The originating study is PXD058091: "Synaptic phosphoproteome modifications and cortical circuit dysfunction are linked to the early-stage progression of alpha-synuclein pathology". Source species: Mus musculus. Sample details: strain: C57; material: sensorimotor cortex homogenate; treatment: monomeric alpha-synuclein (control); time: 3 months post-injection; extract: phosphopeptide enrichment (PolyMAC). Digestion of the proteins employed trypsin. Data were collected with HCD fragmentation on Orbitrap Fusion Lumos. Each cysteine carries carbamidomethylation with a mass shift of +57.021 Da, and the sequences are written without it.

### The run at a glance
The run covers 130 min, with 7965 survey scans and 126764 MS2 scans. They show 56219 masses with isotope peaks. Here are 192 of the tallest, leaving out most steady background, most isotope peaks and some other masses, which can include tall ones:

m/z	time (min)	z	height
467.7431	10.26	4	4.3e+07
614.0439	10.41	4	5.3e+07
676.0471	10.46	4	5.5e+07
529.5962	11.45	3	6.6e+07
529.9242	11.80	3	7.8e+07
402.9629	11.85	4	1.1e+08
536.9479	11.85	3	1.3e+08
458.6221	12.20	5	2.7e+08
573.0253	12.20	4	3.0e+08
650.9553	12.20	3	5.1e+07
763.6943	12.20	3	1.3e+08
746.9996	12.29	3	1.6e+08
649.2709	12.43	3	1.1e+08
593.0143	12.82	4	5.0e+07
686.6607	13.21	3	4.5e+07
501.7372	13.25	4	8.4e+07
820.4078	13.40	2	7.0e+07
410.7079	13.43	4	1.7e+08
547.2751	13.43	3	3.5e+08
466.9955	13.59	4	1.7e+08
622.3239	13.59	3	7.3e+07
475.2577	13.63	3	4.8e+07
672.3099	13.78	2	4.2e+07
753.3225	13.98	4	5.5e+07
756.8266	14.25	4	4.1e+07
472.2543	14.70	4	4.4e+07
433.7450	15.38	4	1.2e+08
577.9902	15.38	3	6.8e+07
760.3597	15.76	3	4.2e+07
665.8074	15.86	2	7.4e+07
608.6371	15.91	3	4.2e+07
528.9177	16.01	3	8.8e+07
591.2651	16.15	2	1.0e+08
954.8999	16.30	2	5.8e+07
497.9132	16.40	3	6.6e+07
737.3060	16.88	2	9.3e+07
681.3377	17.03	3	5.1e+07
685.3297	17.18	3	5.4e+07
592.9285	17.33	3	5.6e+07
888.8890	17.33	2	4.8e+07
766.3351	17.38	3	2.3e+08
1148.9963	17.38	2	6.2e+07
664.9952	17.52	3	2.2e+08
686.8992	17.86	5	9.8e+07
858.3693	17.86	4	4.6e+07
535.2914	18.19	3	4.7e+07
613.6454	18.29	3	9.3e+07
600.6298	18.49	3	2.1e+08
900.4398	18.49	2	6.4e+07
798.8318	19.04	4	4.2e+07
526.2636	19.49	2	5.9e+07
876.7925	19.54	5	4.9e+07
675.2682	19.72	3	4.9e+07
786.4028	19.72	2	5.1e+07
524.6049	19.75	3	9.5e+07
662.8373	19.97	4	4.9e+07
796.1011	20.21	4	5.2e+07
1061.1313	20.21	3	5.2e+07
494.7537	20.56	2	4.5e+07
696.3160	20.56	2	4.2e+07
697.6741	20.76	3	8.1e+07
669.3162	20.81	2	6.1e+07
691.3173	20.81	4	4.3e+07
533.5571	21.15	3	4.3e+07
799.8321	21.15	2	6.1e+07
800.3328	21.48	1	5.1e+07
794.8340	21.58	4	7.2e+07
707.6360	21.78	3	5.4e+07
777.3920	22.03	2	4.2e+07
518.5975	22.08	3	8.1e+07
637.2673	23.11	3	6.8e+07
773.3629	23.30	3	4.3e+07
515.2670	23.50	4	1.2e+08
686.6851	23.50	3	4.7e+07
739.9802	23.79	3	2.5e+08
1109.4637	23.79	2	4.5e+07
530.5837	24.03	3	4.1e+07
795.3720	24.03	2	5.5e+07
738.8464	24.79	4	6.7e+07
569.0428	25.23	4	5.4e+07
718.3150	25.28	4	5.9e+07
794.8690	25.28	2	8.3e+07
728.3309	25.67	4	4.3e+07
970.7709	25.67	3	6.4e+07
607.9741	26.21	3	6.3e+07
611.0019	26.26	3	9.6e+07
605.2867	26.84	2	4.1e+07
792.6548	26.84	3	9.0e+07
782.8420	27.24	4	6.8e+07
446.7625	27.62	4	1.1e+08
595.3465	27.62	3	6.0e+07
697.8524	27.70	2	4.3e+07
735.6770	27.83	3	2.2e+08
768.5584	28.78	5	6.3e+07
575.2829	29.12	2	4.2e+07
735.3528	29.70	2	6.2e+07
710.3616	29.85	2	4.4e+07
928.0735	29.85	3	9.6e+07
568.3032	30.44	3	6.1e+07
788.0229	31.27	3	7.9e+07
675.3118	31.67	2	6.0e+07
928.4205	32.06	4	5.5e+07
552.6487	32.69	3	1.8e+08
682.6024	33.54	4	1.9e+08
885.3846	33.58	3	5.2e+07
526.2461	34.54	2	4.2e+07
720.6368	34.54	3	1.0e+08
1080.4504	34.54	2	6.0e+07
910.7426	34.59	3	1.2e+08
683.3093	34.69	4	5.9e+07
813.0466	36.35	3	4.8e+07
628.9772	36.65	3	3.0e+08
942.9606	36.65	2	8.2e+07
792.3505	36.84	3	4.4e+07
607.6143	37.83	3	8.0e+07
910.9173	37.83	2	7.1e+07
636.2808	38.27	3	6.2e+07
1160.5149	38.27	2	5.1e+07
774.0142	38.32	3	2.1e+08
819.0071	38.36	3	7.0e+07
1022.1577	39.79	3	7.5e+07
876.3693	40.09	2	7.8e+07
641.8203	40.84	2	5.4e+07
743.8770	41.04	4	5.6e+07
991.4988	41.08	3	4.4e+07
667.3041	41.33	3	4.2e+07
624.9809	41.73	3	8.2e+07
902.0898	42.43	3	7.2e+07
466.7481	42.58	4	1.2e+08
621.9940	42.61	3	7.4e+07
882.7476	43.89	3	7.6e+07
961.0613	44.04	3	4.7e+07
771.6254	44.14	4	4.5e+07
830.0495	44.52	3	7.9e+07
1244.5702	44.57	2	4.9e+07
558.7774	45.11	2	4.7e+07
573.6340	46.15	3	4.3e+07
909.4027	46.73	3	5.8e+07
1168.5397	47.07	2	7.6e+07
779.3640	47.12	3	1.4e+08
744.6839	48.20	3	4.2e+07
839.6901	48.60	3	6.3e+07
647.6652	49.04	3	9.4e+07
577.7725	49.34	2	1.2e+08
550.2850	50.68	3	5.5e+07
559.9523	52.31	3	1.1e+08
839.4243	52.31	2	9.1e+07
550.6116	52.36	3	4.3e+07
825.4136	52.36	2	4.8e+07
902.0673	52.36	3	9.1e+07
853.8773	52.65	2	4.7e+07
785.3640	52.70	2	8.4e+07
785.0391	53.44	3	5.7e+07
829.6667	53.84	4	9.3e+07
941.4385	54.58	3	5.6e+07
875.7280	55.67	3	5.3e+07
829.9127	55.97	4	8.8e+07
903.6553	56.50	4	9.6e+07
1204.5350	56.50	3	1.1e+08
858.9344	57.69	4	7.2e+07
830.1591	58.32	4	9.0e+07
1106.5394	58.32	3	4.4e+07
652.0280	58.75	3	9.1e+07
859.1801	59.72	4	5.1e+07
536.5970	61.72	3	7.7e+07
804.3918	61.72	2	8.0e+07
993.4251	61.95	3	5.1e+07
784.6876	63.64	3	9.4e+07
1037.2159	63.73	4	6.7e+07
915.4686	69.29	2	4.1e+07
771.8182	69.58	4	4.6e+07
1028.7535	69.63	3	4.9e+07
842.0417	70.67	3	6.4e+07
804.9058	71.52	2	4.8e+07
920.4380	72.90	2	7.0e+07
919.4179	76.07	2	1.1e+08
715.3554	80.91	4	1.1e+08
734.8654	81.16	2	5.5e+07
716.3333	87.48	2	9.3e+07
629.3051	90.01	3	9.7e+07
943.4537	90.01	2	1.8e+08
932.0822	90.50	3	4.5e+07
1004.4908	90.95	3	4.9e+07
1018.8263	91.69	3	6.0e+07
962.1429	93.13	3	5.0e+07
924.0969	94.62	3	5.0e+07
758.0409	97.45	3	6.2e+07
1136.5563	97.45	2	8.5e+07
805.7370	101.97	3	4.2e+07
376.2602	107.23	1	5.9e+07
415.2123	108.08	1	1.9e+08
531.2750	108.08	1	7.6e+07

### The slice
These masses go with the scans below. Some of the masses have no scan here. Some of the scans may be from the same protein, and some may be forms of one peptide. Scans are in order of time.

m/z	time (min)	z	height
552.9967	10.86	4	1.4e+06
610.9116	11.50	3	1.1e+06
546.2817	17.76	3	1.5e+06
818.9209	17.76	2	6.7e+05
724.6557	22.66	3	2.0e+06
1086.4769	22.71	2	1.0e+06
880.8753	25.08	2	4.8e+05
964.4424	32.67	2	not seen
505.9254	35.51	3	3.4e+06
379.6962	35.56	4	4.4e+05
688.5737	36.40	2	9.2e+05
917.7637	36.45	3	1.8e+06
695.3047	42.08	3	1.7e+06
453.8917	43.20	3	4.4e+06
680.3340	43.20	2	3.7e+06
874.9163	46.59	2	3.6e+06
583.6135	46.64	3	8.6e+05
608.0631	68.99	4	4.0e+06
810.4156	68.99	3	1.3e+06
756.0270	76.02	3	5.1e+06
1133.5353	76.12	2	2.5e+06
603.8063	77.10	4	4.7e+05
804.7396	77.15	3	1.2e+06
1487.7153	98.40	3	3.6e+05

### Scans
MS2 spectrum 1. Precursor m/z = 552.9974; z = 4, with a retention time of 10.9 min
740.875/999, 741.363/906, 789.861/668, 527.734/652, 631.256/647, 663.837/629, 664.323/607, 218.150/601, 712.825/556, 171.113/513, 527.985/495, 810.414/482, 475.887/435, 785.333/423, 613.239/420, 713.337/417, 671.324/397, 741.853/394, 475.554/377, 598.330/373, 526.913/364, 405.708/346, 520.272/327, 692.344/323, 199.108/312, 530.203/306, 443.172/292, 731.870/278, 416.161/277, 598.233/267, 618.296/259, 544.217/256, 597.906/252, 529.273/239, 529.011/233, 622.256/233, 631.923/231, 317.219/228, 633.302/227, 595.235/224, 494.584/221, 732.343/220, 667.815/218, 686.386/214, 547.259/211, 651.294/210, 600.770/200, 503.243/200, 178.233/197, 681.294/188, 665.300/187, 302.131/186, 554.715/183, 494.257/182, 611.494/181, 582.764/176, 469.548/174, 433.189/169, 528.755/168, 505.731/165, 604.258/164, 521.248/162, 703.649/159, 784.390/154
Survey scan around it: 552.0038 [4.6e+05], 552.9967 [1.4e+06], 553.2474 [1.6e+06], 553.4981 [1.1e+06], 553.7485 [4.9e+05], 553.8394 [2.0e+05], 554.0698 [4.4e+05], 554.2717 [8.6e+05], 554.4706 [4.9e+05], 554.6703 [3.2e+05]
Putative peptide: TPGCQSPGPGHRS(+79.97)PDSGHVAK
Confidence in the match: high
Peaks accounted for: y2 +AK (218.150); y3 +V (317.219); y6 +SGH (598.330); y8 +PD (810.414); y8^2+ (405.708); y13^2+ (712.825); y13^3+ (475.554); y15^2+ +PG (789.861); y15^3+ (526.913); y20^4+ (527.734); b2 +TP (199.108); b4 +GC (416.161); b5 +Q (544.217); b6 +S (631.256); b8 +PG (785.333); y13-H3PO4^2+ (663.837); y14-H3PO4^2+ (692.344); y14-H2O^2+ (732.343); y15-H3PO4^2+ (740.875); y16-H3PO4^2+ (784.390); b6-H2O (613.239); b13-H3PO4^2+ (651.294); a2 (171.113); PGCQ internal (443.172); PGCQS internal (530.203); y13^3+ isotope (475.887); y20^4+ isotope (527.985)

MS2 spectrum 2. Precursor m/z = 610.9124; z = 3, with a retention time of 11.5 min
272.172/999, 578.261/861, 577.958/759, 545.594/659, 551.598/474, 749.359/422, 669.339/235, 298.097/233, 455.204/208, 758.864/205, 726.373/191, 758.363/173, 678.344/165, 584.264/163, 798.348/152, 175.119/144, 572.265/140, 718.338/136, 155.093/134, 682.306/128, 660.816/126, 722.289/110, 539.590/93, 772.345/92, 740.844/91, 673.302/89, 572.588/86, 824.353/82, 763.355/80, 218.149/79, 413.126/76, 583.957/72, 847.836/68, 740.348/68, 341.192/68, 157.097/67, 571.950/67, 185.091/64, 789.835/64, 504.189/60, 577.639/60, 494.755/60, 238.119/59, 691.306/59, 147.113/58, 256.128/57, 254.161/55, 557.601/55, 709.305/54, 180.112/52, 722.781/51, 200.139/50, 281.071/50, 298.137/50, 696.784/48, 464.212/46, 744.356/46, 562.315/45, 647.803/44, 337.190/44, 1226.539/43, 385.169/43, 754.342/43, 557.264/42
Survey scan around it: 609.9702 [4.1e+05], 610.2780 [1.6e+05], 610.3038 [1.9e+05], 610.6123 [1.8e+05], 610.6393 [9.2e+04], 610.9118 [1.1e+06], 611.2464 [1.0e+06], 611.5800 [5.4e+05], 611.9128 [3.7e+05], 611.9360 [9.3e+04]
Putative peptide: HCDSIARS(+79.97)PCKS(+79.97)PR
Confidence in the match: fairly high
Alternatives: HCDS(+79.97)IARSPCKS(+79.97)PR (very low)
Too few site-determining ions to place the modification firmly.
Peaks accounted for under the best match: y1 +R (175.119); y2 +P (272.172); y6 (824.353); b2 +HC (298.097); b3 +D (413.126); b8^2+ (504.189); b11^2+ +PCK (696.784); y2-H2O (254.161); y3-H3PO4 (341.192); y6-H3PO4 (726.373); y11-H3PO4^2+ (660.816); y12-H3PO4^2+ (718.338); y13-H3PO4^2+ (798.348); b8-H3PO4^2+ (455.204); b11-H3PO4^2+ (647.803); prec-H3PO4^3+ (578.261)

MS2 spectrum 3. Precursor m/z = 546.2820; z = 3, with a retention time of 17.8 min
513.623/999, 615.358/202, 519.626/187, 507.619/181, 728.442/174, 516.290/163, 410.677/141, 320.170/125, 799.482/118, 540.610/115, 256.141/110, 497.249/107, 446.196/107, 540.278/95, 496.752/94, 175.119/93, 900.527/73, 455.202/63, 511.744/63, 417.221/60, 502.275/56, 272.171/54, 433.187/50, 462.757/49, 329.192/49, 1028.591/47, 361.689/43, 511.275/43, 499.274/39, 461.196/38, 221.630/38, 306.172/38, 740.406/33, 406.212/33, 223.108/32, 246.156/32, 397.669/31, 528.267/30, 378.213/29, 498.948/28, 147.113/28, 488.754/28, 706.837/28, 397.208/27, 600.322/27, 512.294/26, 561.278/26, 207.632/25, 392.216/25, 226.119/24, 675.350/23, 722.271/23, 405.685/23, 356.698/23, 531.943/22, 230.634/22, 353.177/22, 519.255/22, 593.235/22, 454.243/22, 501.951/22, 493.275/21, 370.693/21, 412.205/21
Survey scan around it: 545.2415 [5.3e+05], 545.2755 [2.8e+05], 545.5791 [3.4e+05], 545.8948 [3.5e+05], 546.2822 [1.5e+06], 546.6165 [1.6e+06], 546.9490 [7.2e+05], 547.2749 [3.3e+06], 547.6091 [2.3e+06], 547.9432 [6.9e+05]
Putative peptide: RRES(+79.97)QTALVVNQR
Confidence in the match: high
Peaks accounted for: y1 +R (175.119); y3 +NQ (417.221); y4 +V (516.290); y5 +V (615.358); y6 +L (728.442); y7 +A (799.482); y8 +T (900.527); y9 +Q (1028.591); b3^2+ +RRE (221.630); b7^2+ (455.202); b8^2+ +L (511.744); b9^2+ +V (561.278); b4-H3PO4 (511.275); b4-H3PO4^2+ (256.141); b5-H3PO4^2+ (320.170); b6-H3PO4^2+ (370.693); b6-H2O^2+ (410.677); b7-H3PO4^2+ (406.212); b7-H2O^2+ (446.196); b8-H3PO4^2+ (462.757); b9-H3PO4^2+ (512.294); prec-H3PO4^3+ (513.623); prec-H2O^3+ (540.278); prec-NH3^3+ (540.610)

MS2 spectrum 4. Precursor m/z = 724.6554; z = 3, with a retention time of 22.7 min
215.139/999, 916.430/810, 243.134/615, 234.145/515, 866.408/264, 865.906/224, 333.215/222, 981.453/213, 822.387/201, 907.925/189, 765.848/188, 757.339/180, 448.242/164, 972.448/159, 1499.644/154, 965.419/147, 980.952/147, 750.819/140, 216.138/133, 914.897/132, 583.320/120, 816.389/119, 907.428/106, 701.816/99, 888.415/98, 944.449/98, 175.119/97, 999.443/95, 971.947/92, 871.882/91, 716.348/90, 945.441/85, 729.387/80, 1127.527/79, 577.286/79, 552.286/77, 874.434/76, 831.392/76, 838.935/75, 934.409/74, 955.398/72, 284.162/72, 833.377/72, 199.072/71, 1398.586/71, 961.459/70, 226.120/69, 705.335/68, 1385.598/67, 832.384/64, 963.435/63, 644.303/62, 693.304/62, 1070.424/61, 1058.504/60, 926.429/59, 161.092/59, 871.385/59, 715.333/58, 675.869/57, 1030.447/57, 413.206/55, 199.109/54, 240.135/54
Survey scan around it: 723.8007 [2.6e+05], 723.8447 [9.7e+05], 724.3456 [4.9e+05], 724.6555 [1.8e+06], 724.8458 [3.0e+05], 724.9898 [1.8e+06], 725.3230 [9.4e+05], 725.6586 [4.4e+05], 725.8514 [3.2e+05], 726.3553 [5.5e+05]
Putative peptide: LETSLQDRDQGGS(+79.97)QEDVSK
Confidence in the match: high
Peaks accounted for: y2 +SK (234.145); y3 +V (333.215); y4 +D (448.242); y5 +E (577.286); y6 +Q (705.335); y15^2+ (871.385); y16^2+ +S (914.897); y17^2+ +T (965.419); b2 +LE (243.134); b9 (1058.504); y2-H2O (216.138); y8-H3PO4 (831.392); y9-H3PO4 (888.415); y12-H3PO4^2+ (644.303); y13-H3PO4^2+ (701.816); y14-H3PO4^2+ (765.848); y15-H3PO4^2+ (822.387); y16-H3PO4^2+ (865.906); y17-H3PO4^2+ (916.430); y18-H3PO4^2+ (980.952); b4-H2O (413.206); a2 (215.139); y16-H3PO4^2+ isotope (866.408); y15^2+ isotope (871.882); y18-H3PO4^2+ isotope (981.453)

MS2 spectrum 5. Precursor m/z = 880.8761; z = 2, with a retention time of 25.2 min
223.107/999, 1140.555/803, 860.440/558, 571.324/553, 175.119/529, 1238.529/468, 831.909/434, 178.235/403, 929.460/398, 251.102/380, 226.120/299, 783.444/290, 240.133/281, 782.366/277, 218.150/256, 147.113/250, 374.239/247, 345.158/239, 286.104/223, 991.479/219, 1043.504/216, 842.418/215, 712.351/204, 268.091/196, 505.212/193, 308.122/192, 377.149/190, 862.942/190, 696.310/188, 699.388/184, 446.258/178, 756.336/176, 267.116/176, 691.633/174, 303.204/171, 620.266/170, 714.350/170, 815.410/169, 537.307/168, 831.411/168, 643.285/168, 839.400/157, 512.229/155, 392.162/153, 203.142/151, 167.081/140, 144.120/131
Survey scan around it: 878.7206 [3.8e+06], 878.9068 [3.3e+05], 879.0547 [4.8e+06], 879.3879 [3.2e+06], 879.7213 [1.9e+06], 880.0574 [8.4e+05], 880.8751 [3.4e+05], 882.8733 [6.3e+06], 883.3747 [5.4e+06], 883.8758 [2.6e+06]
Putative peptide: SYGSQPNS(+79.97)PTSEDLAK
Confidence in the match: high
Peaks accounted for: y1 +K (147.113); y2 +A (218.150); y4 +DL (446.258); y8 (860.440); y11 +PNS(+79.97) (1238.529); b2 +SY (251.102); b3 +G (308.122); b6 +SQP (620.266); y8-H2O (842.418); y9-H3PO4 (929.460); y10-H3PO4 (1043.504); y11-H3PO4 (1140.555); b4-H2O (377.149); a2 (223.107); QP internal (226.120)

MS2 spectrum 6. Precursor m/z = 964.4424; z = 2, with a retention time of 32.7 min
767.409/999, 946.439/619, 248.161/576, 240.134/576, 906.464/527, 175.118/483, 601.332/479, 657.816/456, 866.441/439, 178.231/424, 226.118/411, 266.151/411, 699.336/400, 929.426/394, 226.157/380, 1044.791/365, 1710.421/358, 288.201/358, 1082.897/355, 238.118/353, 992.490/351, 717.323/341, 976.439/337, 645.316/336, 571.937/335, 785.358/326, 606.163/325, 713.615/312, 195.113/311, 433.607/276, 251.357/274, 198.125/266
Putative peptide: no peptide assigned

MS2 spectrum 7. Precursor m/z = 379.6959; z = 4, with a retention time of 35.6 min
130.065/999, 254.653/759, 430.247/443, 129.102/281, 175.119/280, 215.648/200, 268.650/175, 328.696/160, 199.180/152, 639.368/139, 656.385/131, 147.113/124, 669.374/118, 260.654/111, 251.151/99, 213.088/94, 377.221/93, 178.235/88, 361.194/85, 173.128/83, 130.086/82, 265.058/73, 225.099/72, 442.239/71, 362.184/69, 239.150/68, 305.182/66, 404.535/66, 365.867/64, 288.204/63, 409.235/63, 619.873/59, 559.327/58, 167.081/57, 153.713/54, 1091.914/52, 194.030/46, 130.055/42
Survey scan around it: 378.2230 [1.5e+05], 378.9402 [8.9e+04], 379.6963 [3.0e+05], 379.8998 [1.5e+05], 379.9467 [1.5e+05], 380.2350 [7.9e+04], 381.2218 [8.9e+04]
Putative peptide: VRGWS(+79.97)PPPEVRR
Confidence in the match: fairly high
Peaks accounted for: y1 +R (175.119); y3^2+ +VR (215.648); y4 +E (559.327); y5 +P (656.385); y5^2+ (328.696); y6^2+ +P (377.221); b2-NH3 (239.150)

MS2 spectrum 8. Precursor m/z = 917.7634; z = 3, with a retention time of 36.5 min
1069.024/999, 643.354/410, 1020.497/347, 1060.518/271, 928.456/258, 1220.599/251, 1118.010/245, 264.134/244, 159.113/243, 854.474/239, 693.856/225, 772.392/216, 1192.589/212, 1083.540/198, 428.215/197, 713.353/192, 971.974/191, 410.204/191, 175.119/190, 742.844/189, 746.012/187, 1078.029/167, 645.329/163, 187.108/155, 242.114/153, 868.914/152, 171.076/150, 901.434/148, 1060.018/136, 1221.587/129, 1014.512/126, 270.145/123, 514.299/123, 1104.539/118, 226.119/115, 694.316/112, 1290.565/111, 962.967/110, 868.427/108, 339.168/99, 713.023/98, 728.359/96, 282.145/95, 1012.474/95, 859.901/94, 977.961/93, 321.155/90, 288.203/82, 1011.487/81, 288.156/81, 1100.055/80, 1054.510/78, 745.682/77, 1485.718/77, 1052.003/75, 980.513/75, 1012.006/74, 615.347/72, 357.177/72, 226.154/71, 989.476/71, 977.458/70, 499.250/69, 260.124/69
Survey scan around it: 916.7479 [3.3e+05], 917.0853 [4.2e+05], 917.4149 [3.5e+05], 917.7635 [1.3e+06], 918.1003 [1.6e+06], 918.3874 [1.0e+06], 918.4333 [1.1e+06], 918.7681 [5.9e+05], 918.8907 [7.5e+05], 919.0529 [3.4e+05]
Putative peptide: SVTSAAPPSPATTHQHS(+79.97)LEEPSNGIR
Confidence in the match: high
Peaks accounted for: y1 +R (175.119); y2 +I (288.203); y6 (643.354); y7 +E (772.392); y8 +E (901.434); y9 +L (1014.512); y17^2+ (977.458); y20^2+ +PPS (1118.010); b2 +SV (187.108); b3 +T (288.156); y10-H3PO4 (1083.540); y11-H3PO4 (1220.599); y13-H3PO4 (1485.718); y17-H3PO4^2+ (928.456); y18-H3PO4^2+ (971.974); y19-H3PO4^2+ (1020.497); y20-H3PO4^2+ (1069.024); y21-H3PO4^2+ (1104.539); b3-H2O (270.145); b4-H2O (357.177); b5-H2O (428.215); b6-H2O (499.250); b21-H3PO4^2+ (1054.510); a2 (159.113); TSA-H2O internal (242.114); TSA internal (260.124); PPS-H2O internal (264.134); PPS internal (282.145); y17^2+ isotope (977.961)

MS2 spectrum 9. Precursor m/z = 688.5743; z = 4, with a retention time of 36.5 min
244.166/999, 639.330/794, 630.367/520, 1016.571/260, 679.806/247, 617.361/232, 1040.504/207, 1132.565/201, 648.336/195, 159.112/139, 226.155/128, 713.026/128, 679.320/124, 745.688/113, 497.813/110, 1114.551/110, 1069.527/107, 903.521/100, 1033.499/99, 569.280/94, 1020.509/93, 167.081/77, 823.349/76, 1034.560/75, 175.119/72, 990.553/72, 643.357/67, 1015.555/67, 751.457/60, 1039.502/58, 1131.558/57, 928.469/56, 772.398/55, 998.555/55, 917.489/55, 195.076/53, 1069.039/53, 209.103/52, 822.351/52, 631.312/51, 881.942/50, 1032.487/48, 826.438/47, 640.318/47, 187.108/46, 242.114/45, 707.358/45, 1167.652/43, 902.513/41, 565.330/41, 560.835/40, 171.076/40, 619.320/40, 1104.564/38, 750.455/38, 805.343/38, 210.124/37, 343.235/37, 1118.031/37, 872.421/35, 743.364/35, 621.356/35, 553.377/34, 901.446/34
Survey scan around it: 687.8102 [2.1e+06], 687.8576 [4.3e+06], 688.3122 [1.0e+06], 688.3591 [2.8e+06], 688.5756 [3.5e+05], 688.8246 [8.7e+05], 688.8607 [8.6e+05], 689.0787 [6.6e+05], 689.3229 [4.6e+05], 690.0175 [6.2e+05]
The same neutral mass as scan 8, at another charge and at about the same time. The peaks in common include scan 8's b2, y1, y6, y7, y8 and y20^2+.
Putative peptide: SVTSAAPPSPATTHQHS(+79.97)LEEPSNGIR
Confidence in the match: medium
Alternatives: SVTSAAPPS(+79.97)PATTHQHSLEEPSNGIR (very low); SVTSAAPPSPAT(+79.97)THQHSLEEPSNGIR (very low)
Too few site-determining ions to place the modification firmly.
Peaks accounted for under the best match: y1 +R (175.119); y6 (643.357); y7 +E (772.398); y8 +E (901.446); y20^2+ (1118.031); y20^3+ (745.688); b2 +SV (187.108); y13-H3PO4^2+ (743.364); y17-H3PO4^2+ (928.469); y19-H3PO4^2+ (1020.509); y20-H3PO4^2+ (1069.039); y21-H3PO4^2+ (1104.564); a2 (159.112)

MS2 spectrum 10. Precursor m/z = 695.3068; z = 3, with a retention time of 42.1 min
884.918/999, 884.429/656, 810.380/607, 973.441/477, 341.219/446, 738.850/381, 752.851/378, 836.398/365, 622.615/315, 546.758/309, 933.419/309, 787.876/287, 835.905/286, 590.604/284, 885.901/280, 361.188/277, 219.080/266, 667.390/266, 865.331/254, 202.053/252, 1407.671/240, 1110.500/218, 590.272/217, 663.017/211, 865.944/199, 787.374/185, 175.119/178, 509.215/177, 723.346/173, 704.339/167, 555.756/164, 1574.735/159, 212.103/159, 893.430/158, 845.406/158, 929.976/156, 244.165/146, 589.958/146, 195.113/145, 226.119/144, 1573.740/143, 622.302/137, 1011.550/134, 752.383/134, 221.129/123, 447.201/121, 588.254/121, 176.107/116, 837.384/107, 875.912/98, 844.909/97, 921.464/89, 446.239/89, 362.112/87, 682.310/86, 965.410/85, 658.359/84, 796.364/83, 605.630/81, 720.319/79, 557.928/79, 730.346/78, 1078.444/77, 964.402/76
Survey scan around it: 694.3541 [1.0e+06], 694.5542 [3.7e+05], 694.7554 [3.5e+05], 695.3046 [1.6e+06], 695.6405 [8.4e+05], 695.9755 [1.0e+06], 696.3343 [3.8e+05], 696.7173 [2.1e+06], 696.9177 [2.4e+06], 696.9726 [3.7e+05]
Putative peptide: AM(+15.99)PPPS(+79.97)PSLHYSTLSCSR
Confidence in the match: high
Peaks accounted for: y1 +R (175.119); y4 +SCS (509.215); y5 +L (622.302); y6 +T (723.346); y7 +S (810.380); y8 +Y (973.441); y9 +H (1110.500); y9^2+ (555.756); y12 +PSL (1407.671); y12^2+ (704.339); y16^2+ (933.419); y16^3+ (622.615); b2 +AM(+15.99) (219.080); y13-H3PO4^2+ (738.850); y14-H3PO4 (1573.740); y14-H3PO4^2+ (787.374); y15-H3PO4^2+ (835.905); y16-H3PO4^2+ (884.429); b5-CH4SO (446.239); PPS(+79.97) internal (362.112); y14-H3PO4^2+ isotope (787.876); y14-H3PO4 isotope (1574.735)

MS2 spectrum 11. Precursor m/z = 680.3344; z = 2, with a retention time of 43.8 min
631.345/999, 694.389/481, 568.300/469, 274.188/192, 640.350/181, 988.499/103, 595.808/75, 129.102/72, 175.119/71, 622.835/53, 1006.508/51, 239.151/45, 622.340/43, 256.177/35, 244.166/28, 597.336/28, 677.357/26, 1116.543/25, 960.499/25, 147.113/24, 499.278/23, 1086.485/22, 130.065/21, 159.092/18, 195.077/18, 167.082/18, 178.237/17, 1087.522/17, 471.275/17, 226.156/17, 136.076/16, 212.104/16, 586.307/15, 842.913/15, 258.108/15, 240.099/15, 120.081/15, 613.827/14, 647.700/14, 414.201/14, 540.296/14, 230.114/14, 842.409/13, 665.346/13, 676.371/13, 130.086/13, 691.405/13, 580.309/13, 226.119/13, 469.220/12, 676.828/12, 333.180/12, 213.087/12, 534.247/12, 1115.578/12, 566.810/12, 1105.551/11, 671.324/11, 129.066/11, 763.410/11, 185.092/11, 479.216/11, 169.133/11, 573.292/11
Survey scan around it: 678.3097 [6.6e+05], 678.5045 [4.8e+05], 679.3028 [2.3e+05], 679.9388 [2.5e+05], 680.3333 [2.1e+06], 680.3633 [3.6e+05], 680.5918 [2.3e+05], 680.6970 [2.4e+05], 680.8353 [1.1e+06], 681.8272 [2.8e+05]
Putative peptide: VRGWS(+79.97)PPPEVR
Confidence in the match: high
Peaks accounted for: y1 +R (175.119); y2 +V (274.188); y5 +PPE (597.336); y6 +P (694.389); b2 +VR (256.177); b4 +GW (499.278); b9 (1086.485); y5-NH3 (580.309); y6-NH3 (677.357); y7-H3PO4 (763.410); y9-H3PO4 (1006.508); b2-NH3 (239.151); b5-H3PO4 (568.300); b6-H3PO4 (665.346); b6-H3PO4^2+ (333.180); b9-H3PO4 (988.499); prec-H3PO4^2+ (631.345); prec-H2O^2+ (671.324); immonium W (159.092)

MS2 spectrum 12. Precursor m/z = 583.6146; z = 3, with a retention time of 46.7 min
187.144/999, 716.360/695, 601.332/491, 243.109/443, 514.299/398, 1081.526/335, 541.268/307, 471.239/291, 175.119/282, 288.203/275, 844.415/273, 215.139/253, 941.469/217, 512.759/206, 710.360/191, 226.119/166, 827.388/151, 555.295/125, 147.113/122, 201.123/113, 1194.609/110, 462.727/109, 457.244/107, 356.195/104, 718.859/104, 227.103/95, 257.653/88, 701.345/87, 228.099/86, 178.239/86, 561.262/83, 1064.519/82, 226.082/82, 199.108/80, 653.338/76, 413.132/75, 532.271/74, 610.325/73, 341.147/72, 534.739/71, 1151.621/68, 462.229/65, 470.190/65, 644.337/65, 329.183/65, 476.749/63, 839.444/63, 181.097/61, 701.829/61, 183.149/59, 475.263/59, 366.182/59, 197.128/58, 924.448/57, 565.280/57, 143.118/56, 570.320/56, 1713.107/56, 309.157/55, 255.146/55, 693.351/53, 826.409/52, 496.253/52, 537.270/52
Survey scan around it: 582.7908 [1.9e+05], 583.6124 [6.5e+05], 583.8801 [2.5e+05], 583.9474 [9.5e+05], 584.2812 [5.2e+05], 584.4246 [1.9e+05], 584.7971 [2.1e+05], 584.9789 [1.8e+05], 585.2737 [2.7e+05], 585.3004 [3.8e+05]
Putative peptide: TLNQLGT(+79.97)PQDSPELR
Confidence in the match: high
Peaks accounted for: y1 +R (175.119); y2 +L (288.203); y4 +PE (514.299); y4^2+ (257.653); y5 +S (601.332); y6 +D (716.360); y7 +Q (844.415); y8 +P (941.469); y8^2+ (471.239); b2 +TL (215.139); b3 +N (329.183); b4 +Q (457.244); b5 +L (570.320); y7-H2O (826.409); y7-NH3 (827.388); y8-NH3 (924.448); y8-H2O^2+ (462.229); y8-NH3^2+ (462.727); y9-H3PO4^2+ (512.759); y10-H3PO4 (1081.526); y10-H3PO4^2+ (541.268); y11-H3PO4 (1194.609); y12-H2O^2+ (701.829); y13-H3PO4^2+ (718.859); b2-H2O (197.128); b6-NH3 (610.325); a2 (187.144); PE-CO internal (199.108); PQ internal (226.119); PE internal (227.103); NQ internal (243.109); PQD internal (341.147); LNQ internal (356.195)

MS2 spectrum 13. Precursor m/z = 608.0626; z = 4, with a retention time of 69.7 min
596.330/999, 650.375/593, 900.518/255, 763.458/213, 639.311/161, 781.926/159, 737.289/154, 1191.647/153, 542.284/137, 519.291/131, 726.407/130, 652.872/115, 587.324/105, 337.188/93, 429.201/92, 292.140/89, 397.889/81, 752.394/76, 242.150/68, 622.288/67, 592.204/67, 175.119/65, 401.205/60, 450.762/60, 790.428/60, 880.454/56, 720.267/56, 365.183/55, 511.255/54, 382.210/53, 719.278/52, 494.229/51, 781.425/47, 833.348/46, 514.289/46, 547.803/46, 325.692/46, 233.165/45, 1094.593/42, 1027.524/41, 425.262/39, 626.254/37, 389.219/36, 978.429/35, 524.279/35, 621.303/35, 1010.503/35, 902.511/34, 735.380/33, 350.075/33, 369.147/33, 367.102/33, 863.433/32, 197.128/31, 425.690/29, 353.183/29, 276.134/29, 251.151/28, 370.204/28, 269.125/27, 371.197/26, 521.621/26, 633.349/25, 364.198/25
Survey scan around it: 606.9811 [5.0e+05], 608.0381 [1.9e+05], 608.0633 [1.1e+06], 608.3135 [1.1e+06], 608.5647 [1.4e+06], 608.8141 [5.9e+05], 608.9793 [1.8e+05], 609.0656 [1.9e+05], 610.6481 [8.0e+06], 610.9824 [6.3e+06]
Putative peptide: QGT(+79.97)LEQLQFIPGHHLPQHLR
Confidence in the match: high
Peaks accounted for: y1 +R (175.119); y3 +HL (425.262); y5 +PQ (650.375); y5^2+ (325.692); y6 +L (763.458); y7 +H (900.518); y7^2+ (450.762); y8^2+ +H (519.291); y9 +G (1094.593); y9^2+ (547.803); y10 +P (1191.647); y10^2+ (596.330); y10^3+ (397.889); y11^2+ +I (652.872); y12^2+ +F (726.407); y13^2+ +Q (790.428); b3 +QGT(+79.97) (367.102); b6 +LEQ (737.289); b8 +LQ (978.429); y5-NH3 (633.349); y13-NH3^2+ (781.926); b3-H3PO4 (269.125); b3-NH3 (350.075); b4-H3PO4 (382.210); b5-H3PO4 (511.255); b5-NH3 (592.204); b6-H3PO4 (639.311); b6-H2O (719.278); b6-NH3 (720.267); b7-H3PO4 (752.394); b7-NH3 (833.348); b8-H3PO4 (880.454); b9-H3PO4 (1027.524); QL internal (242.150); HL internal (251.151); QF internal (276.134); PGH internal (292.140); LQF internal (389.219); PGHH internal (429.201); PGHHL internal (542.284)

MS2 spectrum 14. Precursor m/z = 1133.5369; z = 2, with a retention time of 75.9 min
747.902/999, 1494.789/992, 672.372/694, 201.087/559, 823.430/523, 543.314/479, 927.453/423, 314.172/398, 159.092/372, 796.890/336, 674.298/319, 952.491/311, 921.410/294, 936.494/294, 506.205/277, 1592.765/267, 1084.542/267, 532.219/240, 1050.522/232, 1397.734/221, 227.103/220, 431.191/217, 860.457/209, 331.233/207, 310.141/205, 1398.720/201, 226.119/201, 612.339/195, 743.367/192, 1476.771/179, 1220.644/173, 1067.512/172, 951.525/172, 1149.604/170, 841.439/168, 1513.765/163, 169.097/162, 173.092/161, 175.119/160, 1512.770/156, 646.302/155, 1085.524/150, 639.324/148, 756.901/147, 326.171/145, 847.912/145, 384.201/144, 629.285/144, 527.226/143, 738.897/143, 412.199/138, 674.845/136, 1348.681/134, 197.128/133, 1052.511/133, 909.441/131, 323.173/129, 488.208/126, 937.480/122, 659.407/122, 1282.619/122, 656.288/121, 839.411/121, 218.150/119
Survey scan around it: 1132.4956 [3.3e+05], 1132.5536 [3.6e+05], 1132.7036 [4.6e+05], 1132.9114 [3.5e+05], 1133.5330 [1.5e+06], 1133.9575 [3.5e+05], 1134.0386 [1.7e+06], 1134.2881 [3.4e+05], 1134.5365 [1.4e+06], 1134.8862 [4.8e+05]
Putative peptide: FDWGPAPPTTFKPNS(+79.97)PDLAK
Confidence in the match: high
Peaks accounted for: y2 +AK (218.150); y3 +L (331.233); y5 +PD (543.314); y8 +PNS(+79.97) (921.410); y14 (1592.765); y14^2+ (796.890); y17^2+ +GPA (909.441); b4 (506.205); b6 +PA (674.298); y6-H3PO4 (612.339); y8-H3PO4 (823.430); y9-H3PO4 (951.525); y13-H3PO4 (1397.734); y14-H3PO4 (1494.789); y14-H3PO4^2+ (747.902); y17-H3PO4^2+ (860.457); b6-H2O (656.288); a6 (646.302); prec-H3PO4^2+ (1084.542); PA internal (169.097); GPA internal (226.119); GPAP internal (323.173); PDL internal (326.171); WGPA internal (412.199); PPTTFK internal (672.372); immonium W (159.092)

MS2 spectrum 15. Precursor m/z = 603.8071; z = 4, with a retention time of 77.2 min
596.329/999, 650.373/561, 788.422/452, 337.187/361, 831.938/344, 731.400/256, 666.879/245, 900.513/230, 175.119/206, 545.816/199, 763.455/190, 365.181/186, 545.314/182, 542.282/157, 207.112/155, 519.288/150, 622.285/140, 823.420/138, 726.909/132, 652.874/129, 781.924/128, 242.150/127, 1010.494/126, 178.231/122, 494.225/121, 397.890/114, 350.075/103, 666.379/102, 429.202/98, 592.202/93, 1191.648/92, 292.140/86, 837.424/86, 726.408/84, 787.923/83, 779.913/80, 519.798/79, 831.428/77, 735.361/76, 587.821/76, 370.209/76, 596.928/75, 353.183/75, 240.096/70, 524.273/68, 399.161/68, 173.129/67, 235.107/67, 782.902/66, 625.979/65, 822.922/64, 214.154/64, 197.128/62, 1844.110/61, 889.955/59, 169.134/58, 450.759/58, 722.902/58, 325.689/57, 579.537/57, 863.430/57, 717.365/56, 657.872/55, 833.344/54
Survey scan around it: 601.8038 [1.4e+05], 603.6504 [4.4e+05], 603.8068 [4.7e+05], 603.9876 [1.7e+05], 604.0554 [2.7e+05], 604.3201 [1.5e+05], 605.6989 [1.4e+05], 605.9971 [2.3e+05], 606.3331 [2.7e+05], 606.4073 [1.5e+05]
Compared with scan 13, the neutral mass is about 17.02 Da lighter. The peaks in common include scan 13's y7, y7^2+, y8^2+, y10, y10^2+, y10^3+, y11^2+ and y12^2+. Moved by the same mass: scan 13's b3 to 350.075.
Putative peptide: (-17.03)-QGT(+79.97)LEQLQFIPGHHLPQHLR
Confidence in the match: high
Peaks accounted for: y1 +R (175.119); y5 (650.373); y5^2+ (325.689); y6 +L (763.455); y7 +H (900.513); y7^2+ (450.759); y8^2+ +H (519.288); y10 +PG (1191.648); y10^2+ (596.329); y10^3+ (397.890); y11^2+ +I (652.874); y12^2+ +F (726.408); b3 +(-17.03)-QGT(+79.97) (350.075); b5 +LE (592.202); b7 +QL (833.344); y10-NH3^2+ (587.821); y13-NH3^2+ (781.924); b4-H3PO4 (365.181); b5-H3PO4 (494.225); b6-H3PO4 (622.285); b7-H3PO4 (735.361); b8-H3PO4 (863.430); b9-H3PO4 (1010.494); QL-CO internal (214.154); QL internal (242.150); PGH internal (292.140); QLQ internal (370.209); PGHH internal (429.202); PGHHL internal (542.282); y12^2+ isotope (726.909)

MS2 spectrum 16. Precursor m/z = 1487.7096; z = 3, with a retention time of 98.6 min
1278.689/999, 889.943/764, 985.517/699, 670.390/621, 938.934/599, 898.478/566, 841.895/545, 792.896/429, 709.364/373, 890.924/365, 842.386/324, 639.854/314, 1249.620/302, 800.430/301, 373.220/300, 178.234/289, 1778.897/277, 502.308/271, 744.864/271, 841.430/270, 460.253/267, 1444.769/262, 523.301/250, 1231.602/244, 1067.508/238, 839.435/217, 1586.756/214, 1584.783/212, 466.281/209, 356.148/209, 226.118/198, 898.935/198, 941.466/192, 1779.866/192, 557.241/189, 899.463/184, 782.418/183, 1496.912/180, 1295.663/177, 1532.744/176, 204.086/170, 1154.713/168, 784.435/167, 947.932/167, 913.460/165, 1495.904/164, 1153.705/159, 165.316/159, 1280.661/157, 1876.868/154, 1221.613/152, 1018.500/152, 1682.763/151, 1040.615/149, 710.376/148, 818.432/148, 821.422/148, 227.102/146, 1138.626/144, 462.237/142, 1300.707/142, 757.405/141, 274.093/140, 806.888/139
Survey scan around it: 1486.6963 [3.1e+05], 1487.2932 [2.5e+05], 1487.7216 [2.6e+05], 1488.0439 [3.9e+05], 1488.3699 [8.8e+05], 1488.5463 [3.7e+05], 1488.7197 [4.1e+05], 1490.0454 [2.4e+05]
Putative peptide: QLTACPELPHNVQEILGLAQPEEPSS(+79.97)PS(+79.97)PPVSPMPLSPTR
Confidence in the match: very low
Alternatives: QLTACPELPHNVQEILGLAQPEEPS(+79.97)SPS(+79.97)PPVSPMPLSPTR (very low); QLT(+79.97)ACPELPHNVQEILGLAQPEEPSSPS(+79.97)PPVSPMPLSPTR (very low)
Too few site-determining ions to place the modification firmly.
Peaks accounted for under the best match: y3 +PTR (373.220); y4 +S (460.253); y6 +PL (670.390); y8 +PM (898.478); y9 +S (985.517); y12 +PPV (1278.689); y12^2+ (639.854); b13^2+ (744.864); y14-H3PO4 (1444.769); b5-NH3 (557.241); PEE internal (356.148)

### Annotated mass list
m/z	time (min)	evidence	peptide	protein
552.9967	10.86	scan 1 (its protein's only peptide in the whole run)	TPGCQSPGPGHRS(+79.97)PDSGHVAK	Axin1 (rests on one peptide)
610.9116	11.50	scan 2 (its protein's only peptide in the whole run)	HCDSIARS(+79.97)PCKS(+79.97)PR (site uncertain)	Srsf12 (rests on one peptide)
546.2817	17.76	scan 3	RRES(+79.97)QTALVVNQR	Tmem100
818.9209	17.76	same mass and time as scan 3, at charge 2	RRES(+79.97)QTALVVNQR	Tmem100
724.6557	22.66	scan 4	LETSLQDRDQGGS(+79.97)QEDVSK	Epb41l1
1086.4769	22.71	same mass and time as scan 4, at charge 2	LETSLQDRDQGGS(+79.97)QEDVSK	Epb41l1
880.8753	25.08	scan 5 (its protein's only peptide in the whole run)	SYGSQPNS(+79.97)PTSEDLAK	Cgnl1 (rests on one peptide)
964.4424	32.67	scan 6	unlabelled	-
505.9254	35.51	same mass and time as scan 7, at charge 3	VRGWS(+79.97)PPPEVRR	Acss2
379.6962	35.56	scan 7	VRGWS(+79.97)PPPEVRR	Acss2
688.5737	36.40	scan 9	SVTSAAPPSPATTHQHS(+79.97)LEEPSNGIR (site uncertain)	Akap5
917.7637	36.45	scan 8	SVTSAAPPSPATTHQHS(+79.97)LEEPSNGIR	Akap5
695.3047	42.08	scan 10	AM(+15.99)PPPS(+79.97)PSLHYSTLSCSR	Shisa7
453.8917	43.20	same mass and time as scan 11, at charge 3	VRGWS(+79.97)PPPEVR	Acss2
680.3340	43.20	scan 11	VRGWS(+79.97)PPPEVR	Acss2
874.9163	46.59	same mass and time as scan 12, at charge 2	TLNQLGT(+79.97)PQDSPELR	Stx7
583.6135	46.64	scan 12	TLNQLGT(+79.97)PQDSPELR	Stx7
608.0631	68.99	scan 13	QGT(+79.97)LEQLQFIPGHHLPQHLR	Shisa7
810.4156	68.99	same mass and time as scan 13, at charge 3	QGT(+79.97)LEQLQFIPGHHLPQHLR	Shisa7
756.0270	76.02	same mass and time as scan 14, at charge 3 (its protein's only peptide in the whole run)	FDWGPAPPTTFKPNS(+79.97)PDLAK	Pcdh9 (rests on one peptide)
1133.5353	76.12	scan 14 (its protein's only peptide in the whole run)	FDWGPAPPTTFKPNS(+79.97)PDLAK	Pcdh9 (rests on one peptide)
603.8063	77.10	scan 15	(-17.03)-QGT(+79.97)LEQLQFIPGHHLPQHLR	Shisa7
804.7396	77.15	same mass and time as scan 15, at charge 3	(-17.03)-QGT(+79.97)LEQLQFIPGHHLPQHLR	Shisa7
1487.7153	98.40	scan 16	QLTACPELPHNVQEILGLAQPEEPSS(+79.97)PS(+79.97)PPVSPMPLSPTR (only a guess)	Tbc1d17, if the peptide is right

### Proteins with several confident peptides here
- Scans 7 and 11: 2 peptides of Acetyl-coenzyme A synthetase, cytoplasmic (Acss2, Q9QXG4). These scans cover residues 26-37 of its 701 residues.
- Scans 10, 13 and 15: 2 peptides of Protein shisa-7 (Shisa7, Q8C3Q5). These scans cover residues 299-316 and 530-549 of its 558 residues.